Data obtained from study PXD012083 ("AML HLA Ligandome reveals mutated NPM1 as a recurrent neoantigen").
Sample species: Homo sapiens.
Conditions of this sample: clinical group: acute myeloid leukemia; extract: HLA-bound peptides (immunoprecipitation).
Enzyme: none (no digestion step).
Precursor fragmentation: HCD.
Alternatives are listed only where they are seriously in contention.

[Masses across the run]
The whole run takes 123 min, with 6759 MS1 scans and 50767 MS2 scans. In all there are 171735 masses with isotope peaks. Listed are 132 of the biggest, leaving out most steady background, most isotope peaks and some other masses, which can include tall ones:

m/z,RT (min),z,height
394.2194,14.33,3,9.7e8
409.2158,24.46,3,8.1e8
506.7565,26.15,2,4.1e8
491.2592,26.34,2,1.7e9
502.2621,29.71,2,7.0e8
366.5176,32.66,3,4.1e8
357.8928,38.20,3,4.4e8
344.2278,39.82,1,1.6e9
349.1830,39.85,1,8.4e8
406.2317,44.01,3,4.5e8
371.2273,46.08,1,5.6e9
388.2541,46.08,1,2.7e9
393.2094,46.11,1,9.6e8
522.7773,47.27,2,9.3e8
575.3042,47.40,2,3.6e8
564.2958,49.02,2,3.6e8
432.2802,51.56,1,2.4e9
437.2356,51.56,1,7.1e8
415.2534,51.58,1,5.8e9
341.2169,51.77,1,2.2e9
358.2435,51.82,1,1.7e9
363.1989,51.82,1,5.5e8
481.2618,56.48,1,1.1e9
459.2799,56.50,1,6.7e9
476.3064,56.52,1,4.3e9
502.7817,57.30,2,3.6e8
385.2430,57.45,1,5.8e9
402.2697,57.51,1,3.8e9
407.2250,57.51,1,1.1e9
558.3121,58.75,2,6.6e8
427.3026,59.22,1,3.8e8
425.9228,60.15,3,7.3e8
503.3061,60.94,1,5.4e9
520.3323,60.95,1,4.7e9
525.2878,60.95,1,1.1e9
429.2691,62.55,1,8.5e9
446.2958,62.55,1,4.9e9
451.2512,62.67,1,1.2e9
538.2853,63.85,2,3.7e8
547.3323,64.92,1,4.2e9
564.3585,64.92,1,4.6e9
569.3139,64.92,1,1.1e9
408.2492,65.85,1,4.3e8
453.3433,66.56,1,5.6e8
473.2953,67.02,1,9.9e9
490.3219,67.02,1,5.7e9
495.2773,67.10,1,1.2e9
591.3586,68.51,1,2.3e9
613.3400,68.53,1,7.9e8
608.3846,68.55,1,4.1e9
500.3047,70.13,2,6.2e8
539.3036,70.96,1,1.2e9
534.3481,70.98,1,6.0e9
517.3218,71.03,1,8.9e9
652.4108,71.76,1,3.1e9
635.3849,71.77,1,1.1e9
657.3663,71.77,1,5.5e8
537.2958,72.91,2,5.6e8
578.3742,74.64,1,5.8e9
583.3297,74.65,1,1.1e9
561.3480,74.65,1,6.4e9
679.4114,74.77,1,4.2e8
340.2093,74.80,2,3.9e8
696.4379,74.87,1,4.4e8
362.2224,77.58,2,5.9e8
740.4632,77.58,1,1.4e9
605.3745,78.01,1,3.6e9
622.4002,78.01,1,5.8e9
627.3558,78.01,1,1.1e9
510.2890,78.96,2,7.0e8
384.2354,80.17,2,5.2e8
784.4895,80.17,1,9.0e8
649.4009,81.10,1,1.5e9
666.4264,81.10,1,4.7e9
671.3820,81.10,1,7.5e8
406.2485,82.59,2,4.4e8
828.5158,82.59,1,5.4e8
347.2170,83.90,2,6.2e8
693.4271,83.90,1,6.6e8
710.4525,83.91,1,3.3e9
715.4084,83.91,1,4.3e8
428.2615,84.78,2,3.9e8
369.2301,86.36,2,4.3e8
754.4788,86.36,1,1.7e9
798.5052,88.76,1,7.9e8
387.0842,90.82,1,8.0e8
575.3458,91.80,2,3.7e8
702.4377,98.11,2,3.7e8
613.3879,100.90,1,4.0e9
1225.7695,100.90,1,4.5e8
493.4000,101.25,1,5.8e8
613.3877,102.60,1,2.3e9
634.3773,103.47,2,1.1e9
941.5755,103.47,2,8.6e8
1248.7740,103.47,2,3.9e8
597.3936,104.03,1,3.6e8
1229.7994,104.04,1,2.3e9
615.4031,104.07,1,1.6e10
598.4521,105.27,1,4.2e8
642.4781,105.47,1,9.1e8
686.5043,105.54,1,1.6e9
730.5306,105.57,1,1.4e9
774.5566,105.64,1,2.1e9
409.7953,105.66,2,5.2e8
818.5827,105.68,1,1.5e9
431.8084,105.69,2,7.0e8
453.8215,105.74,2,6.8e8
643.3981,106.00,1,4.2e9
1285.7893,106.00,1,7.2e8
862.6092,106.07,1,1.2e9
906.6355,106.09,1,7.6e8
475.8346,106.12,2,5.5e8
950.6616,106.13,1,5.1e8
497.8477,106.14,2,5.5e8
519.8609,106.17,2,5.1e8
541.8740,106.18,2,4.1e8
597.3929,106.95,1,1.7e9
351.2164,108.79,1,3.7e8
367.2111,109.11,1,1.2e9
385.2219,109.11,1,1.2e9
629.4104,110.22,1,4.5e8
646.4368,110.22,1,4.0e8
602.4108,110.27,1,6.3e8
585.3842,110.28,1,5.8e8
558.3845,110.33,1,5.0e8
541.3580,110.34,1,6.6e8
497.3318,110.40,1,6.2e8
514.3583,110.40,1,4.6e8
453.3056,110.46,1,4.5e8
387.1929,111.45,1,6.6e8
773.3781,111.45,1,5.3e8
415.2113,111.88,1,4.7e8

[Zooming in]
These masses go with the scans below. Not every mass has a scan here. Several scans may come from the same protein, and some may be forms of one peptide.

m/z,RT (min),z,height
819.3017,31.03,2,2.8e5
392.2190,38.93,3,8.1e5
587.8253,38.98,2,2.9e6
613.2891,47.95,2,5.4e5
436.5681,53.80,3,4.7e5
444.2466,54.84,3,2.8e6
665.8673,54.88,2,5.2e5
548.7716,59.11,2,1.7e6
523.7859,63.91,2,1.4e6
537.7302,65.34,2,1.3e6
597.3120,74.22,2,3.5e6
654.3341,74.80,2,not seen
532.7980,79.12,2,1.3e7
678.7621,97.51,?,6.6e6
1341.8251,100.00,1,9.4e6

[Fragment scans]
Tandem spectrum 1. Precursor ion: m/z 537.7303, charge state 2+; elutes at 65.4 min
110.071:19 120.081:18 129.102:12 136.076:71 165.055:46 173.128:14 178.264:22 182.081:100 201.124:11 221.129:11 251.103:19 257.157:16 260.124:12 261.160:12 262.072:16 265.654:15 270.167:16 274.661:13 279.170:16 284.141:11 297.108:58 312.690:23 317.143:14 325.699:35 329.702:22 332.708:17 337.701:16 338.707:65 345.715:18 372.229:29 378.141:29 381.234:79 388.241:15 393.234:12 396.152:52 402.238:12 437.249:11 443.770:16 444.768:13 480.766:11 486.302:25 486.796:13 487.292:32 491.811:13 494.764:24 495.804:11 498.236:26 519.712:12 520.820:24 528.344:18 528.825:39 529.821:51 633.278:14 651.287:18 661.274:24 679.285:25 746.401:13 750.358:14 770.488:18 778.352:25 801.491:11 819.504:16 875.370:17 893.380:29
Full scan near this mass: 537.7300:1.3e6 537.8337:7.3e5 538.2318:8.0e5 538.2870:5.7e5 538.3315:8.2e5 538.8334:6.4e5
Assignments: 182.081 y1+ +Y, 297.108 y2+ +D, 396.152 b3+ +EEH, 679.285 b5+ +PW, 778.352 b6+ +V, 893.380 b7+ +D, 378.141 b3-H2O+, 661.274 b5-H2O+, 875.370 b7-H2O+, 651.287 a5+, 750.358 a6+, 498.236 int. PWVD, 110.071 imm. H, 136.076 imm. Y
Best candidate: EEHPWVDY
Assignment confidence: 98%
Protein: Translation initiation factor eIF2B subunit alpha (EIF2B1, Q14232)

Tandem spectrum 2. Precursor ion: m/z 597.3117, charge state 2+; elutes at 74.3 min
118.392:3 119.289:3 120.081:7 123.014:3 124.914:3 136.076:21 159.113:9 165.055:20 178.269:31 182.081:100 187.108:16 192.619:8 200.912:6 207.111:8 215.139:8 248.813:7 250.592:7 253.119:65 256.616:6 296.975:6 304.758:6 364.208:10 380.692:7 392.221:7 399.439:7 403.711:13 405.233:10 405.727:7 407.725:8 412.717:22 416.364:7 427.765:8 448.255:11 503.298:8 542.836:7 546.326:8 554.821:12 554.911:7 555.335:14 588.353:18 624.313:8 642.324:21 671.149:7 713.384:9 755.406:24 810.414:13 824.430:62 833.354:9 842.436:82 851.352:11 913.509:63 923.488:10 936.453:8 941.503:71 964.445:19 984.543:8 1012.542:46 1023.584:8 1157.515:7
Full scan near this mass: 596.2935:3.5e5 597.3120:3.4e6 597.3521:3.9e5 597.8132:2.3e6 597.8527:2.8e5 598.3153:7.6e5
Assignments: 182.081 y1+ +Y, 253.119 y2+ +A, 642.324 b5+, 755.406 b6+ +L, 842.436 b7+ +S, 941.503 b8+ +V, 1012.542 b9+ +A, 624.313 b5-H2O+, 824.430 b7-H2O+, 412.717 b7-H2O++, 923.488 b8-H2O+, 913.509 a8+, 984.543 a9+, 159.113 int. SV-CO, 187.108 int. SV, 136.076 imm. Y
Best candidate: EERNLLSVAY
Assignment confidence: 99%
Protein: 14-3-3 protein gamma (YWHAG, P61981) (or a close relative)

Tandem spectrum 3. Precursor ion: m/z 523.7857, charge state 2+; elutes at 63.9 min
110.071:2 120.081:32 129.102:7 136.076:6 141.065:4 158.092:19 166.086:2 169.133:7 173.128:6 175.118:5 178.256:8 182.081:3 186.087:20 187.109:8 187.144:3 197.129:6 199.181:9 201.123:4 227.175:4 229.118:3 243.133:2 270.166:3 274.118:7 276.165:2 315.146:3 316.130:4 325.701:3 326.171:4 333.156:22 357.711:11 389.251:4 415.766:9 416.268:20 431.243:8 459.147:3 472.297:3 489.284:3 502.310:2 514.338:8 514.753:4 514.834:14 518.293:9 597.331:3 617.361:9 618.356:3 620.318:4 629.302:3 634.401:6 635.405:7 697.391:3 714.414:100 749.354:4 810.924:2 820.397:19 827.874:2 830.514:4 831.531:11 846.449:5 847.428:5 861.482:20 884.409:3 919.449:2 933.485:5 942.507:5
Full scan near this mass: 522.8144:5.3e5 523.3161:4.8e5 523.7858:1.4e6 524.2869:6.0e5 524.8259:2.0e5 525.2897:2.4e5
Assignments: 175.118 y1+ +R, 276.165 y2+ +T, 389.251 y3+ +I, 518.293 y4+ +E, 617.361 y5+ +V, 714.414 y6+ +P, 357.711 y6++, 861.482 y7+ +F, 431.243 y7++, 186.087 b2+ +NA, 333.156 b3+ +F, 697.391 y6-NH3+, 315.146 b3-H2O+, 316.130 b3-NH3+, 158.092 a2+, 169.133 int. PV-CO, 197.129 int. PV, 201.123 int. VE-CO, 229.118 int. VE, 243.133 int. EI, 326.171 int. PVE, 120.081 imm. F
Best candidate: NAFPVEITR
Assignment confidence: 99%
Protein: DNA polymerase epsilon catalytic subunit A (POLE, Q07864)

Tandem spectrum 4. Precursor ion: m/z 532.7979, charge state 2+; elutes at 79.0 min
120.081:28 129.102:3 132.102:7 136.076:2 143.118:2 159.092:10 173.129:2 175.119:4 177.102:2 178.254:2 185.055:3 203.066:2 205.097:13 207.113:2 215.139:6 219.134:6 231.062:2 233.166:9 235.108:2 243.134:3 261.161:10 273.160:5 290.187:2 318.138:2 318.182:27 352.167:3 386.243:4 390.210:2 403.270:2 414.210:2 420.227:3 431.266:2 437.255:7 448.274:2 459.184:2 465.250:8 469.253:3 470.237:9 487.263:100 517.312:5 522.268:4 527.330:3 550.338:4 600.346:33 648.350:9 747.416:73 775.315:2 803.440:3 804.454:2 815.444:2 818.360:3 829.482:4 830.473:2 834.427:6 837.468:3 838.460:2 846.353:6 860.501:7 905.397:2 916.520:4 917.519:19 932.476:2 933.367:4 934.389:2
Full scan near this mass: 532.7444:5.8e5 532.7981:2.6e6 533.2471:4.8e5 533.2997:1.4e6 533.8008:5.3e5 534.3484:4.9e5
Assignments: 175.119 y1+ +R, 390.210 y3+ +SQ, 487.263 y4+ +P, 600.346 y5+ +I, 747.416 y6+ +F, 860.501 y7+ +I, 917.519 y8+ +G, 205.097 b2+ +FG, 318.182 b3+ +I, 465.250 b4+ +F, 469.253 y4-H2O+, 470.237 y4-NH3+, 177.102 a2+, 290.187 a3+, 437.255 a4+, 233.166 int. IF-CO, 261.161 int. IF, 431.266 int. GIFI, 120.081 imm. F
Best candidate: FGIFIPSQR
Assignment confidence: 99%
Protein: DNA polymerase epsilon catalytic subunit A (POLE, Q07864)

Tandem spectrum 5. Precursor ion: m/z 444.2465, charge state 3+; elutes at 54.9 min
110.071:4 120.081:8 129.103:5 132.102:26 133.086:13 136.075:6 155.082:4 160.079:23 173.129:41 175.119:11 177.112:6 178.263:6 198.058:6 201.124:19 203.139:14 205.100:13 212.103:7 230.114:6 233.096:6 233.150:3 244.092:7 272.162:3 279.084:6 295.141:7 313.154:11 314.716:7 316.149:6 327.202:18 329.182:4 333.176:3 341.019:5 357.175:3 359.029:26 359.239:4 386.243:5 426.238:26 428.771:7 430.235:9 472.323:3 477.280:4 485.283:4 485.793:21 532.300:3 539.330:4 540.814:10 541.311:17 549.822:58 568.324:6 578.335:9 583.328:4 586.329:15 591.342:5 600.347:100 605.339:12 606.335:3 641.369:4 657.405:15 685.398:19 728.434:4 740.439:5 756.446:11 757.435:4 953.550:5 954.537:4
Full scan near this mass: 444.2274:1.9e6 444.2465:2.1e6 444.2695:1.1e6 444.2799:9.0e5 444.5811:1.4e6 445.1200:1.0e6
Assignments: 175.119 y1+ +R, 359.239 y3+ +LA, 472.323 y4+ +I, 314.716 y5++ +R, 428.771 y7++ +VE, 485.793 y8++ +N, 549.822 y9++ +Q, 600.347 y10++ +T, 233.096 b2+ +MT, 740.439 y6-NH3+, 953.550 y8-NH3+, 477.280 y8-NH3++, 540.814 y9-H2O++, 541.311 y9-NH3++, 591.342 y10-H2O++, 205.100 a2+
Best candidate: MTQNVERILAR
Assignment confidence: 99%
Protein: Vesicle-associated membrane protein 8 (VAMP8, Q9BV40)

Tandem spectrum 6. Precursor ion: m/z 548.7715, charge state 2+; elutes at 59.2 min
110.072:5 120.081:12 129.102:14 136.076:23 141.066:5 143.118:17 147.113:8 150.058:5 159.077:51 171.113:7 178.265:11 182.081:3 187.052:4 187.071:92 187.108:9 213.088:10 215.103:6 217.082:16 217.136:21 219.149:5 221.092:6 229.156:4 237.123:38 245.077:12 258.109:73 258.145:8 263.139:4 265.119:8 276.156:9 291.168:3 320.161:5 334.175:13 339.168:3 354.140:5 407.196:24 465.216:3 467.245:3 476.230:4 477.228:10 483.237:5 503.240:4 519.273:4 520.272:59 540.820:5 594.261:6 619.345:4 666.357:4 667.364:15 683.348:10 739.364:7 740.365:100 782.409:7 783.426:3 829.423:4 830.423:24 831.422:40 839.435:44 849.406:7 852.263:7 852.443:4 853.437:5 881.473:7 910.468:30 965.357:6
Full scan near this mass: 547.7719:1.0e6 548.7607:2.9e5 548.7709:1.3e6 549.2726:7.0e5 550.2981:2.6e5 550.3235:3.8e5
Assignments: 147.113 y1+ +K, 276.156 y2+ +E, 407.196 y3+ +M, 683.348 y5+ +YI, 740.365 y6+ +G, 839.435 y7+ +V, 910.468 y8+ +A, 187.071 b2+ +DA, 258.109 b3+ +A, 129.102 y1-H2O+, 258.145 y2-H2O+, 339.168 b4-H2O+, 159.077 a2+, 143.118 int. AV-CO, 171.113 int. AV, 221.092 int. GY, 320.161 int. VGY, 334.175 int. GYI, 465.216 int. GYIM, 136.076 imm. Y
Best candidate: DAAVGYIMEK
Assignment confidence: 99%
Protein: Translation initiation factor eIF2B subunit alpha (EIF2B1, Q14232)

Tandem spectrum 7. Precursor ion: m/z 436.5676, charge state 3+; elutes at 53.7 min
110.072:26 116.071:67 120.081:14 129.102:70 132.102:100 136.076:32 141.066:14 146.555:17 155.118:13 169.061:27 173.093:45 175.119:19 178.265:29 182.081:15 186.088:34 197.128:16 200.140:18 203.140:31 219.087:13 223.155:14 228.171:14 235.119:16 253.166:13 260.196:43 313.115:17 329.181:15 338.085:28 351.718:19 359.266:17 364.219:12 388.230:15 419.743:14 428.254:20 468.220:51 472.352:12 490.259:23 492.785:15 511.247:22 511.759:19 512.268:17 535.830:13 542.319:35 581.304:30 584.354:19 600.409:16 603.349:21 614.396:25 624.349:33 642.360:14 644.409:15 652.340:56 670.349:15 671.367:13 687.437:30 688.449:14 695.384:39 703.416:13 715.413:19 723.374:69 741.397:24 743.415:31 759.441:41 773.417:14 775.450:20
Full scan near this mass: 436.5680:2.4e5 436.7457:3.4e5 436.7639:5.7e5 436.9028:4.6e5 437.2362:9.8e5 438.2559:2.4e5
Assignments: -
Best candidate: no peptide assigned

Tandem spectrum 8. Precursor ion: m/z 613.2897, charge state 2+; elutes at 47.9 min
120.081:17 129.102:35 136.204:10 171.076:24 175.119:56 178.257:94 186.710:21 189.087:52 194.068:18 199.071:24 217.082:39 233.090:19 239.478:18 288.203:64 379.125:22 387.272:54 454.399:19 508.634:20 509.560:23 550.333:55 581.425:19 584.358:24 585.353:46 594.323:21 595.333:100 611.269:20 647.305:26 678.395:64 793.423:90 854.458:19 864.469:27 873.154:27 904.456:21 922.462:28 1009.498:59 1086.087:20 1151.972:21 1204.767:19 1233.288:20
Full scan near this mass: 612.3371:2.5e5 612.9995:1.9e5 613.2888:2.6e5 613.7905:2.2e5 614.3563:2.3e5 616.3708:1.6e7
Assignments: 175.119 y1+ +R, 288.203 y2+ +L, 387.272 y3+ +V, 550.333 y4+ +Y, 678.395 y5+ +Q, 793.423 y6+ +D, 922.462 y7+ +E, 1009.498 y8+ +S, 217.082 b2+ +ES, 904.456 y7-H2O+, 199.071 b2-H2O+, 189.087 a2+
Best candidate: ESSEDQYVLR
Assignment confidence: 99%
Protein: Store-operated calcium entry-associated regulatory factor (SARAF, Q96BY9)

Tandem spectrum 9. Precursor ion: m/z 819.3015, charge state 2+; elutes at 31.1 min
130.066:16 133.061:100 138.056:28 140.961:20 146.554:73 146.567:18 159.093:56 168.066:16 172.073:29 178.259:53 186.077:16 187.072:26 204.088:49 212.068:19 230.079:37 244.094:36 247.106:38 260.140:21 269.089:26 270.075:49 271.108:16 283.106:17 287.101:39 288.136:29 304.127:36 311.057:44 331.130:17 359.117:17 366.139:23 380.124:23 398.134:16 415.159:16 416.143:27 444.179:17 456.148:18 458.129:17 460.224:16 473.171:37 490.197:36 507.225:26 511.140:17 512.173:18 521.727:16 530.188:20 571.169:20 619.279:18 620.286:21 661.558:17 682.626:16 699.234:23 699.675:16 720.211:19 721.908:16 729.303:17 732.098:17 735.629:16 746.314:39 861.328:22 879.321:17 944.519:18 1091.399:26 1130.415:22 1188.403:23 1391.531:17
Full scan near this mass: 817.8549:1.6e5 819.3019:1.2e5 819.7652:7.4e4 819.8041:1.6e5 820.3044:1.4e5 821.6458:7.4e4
Assignments: 133.061 y1+ +N, 247.106 y2+ +N, 304.127 y3+ +G, 288.136 b2+ +WT, 490.197 b4+ +SD, 746.314 b6+ +QQ, 1091.399 b9+ +DDD, 230.079 y2-NH3+, 287.101 y3-NH3+, 415.159 y4-H2O+, 416.143 y4-NH3+, 473.171 y5-NH3+, 530.188 y6-NH3+, 1130.415 b10-H2O+, 1188.403 b11-NH3+, 260.140 a2+, 244.094 int. GGE, 159.093 imm. W
Best candidate: WTSDQQDDDGGEGNN
Assignment confidence: 99%
Protein: 14-3-3 protein gamma (YWHAG, P61981)

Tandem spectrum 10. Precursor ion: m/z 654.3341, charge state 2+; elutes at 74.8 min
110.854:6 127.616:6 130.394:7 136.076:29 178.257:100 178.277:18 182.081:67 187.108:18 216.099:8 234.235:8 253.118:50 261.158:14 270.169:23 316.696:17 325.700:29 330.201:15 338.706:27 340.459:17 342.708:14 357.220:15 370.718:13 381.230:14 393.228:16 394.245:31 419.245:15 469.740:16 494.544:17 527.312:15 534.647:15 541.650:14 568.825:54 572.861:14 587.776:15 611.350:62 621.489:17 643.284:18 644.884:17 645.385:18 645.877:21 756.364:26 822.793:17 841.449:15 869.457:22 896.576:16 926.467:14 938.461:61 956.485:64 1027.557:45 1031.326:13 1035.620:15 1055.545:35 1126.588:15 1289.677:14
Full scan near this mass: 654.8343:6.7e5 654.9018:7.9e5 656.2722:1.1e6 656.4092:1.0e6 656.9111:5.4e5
Relative to scan 2, this peptide measures about 114.04 Da heavier. Shared peaks include scan 2's y1+ and y2+. Shifted by that mass: that scan's b5+ to 756.364 (b6+ here), b6+ to 869.457 (b7+ here), b7+ to 956.485 (b8+ here), b8+ to 1055.545 (b9+ here), b9+ to 1126.588 (b10+ here).
Assignments: 182.081 y1+ +Y, 253.118 y2+ +A, 643.284 b5+, 756.364 b6+ +L, 869.457 b7+ +L, 956.485 b8+ +S, 1055.545 b9+ +V, 1126.588 b10+ +A, 938.461 b8-H2O+, 469.740 b8-H2O++, 216.099 a2+, 841.449 a7+, 1027.557 a9+, 136.076 imm. Y
Best candidate: NEERNLLSVAY
Assignment confidence: 99%
Protein: 14-3-3 protein gamma (YWHAG, P61981) (or a close relative)

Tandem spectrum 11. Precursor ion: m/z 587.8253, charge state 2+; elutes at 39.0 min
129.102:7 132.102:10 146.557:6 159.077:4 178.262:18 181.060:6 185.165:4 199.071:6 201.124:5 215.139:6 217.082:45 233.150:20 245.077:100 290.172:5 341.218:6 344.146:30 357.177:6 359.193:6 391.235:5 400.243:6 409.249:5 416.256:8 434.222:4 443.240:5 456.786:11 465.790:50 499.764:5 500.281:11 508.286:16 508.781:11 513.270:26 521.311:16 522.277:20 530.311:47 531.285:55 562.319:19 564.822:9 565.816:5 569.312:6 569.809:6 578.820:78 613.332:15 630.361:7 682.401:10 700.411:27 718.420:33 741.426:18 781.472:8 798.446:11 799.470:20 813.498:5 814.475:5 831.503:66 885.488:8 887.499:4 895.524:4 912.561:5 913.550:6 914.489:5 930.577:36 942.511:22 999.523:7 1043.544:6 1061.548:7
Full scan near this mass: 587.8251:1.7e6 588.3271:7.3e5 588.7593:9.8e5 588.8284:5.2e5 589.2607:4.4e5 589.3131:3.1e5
Assignments: 132.102 y1+ +L, 233.150 y2+ +T, 290.172 y3+ +G, 434.222 y5+ +GS, 562.319 y6+ +K, 718.420 y7+ +R, 831.503 y8+ +L, 416.256 y8++, 930.577 y9+ +V, 465.790 y9++, 530.311 y10++ +E, 245.077 b2+ +DE, 344.146 b3+ +V, 613.332 b5+ +LR, 741.426 b6+ +K, 798.446 b7+ +G, 443.240 b8++ +S, 1043.544 b10+ +GT, 522.277 b10++, 215.139 y2-H2O+, 359.193 y4-H2O+, 700.411 y7-H2O+, 813.498 y8-H2O+, 814.475 y8-NH3+, 912.561 y9-H2O+, 913.550 y9-NH3+, 456.786 y9-H2O++, 521.311 y10-H2O++, 513.270 b10-H2O++, 217.082 a2+, 578.820 p-H2O++, 159.077 int. GT
Best candidate: DEVLRKGSGTL
Assignment confidence: 99%
Protein: DNA polymerase epsilon catalytic subunit A (POLE, Q07864)

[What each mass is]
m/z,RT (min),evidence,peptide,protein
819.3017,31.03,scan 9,WTSDQQDDDGGEGNN,YWHAG
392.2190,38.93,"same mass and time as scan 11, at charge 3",DEVLRKGSGTL,POLE
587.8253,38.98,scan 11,DEVLRKGSGTL,POLE
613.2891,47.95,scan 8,ESSEDQYVLR,SARAF
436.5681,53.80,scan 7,no label,-
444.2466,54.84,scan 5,MTQNVERILAR,VAMP8
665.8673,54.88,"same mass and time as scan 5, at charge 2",MTQNVERILAR,VAMP8
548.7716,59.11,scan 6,DAAVGYIMEK,EIF2B1
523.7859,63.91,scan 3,NAFPVEITR,POLE
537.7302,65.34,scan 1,EEHPWVDY,EIF2B1
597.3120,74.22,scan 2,EERNLLSVAY,YWHAG (or a close relative)
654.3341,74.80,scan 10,NEERNLLSVAY,YWHAG (or a close relative)
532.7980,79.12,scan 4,FGIFIPSQR,POLE
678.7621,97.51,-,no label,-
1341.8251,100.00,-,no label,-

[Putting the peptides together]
- Scans 1 and 6: 2 peptides of Translation initiation factor eIF2B subunit alpha (EIF2B1, Q14232). These scans cover residues 180-189 and 268-275 of its 305 residues.
- Scans 2, 9 and 10: 3 peptides of 14-3-3 protein gamma (YWHAG, P61981). These scans cover residues 39-49 and 233-247 of its 247 residues. 2 of the peptides could also come from a close relative.
- Scans 3, 4 and 11: 3 peptides of DNA polymerase epsilon catalytic subunit A (POLE, Q07864). These scans cover residues 251-259, 490-500 and 1500-1508 of its 2286 residues.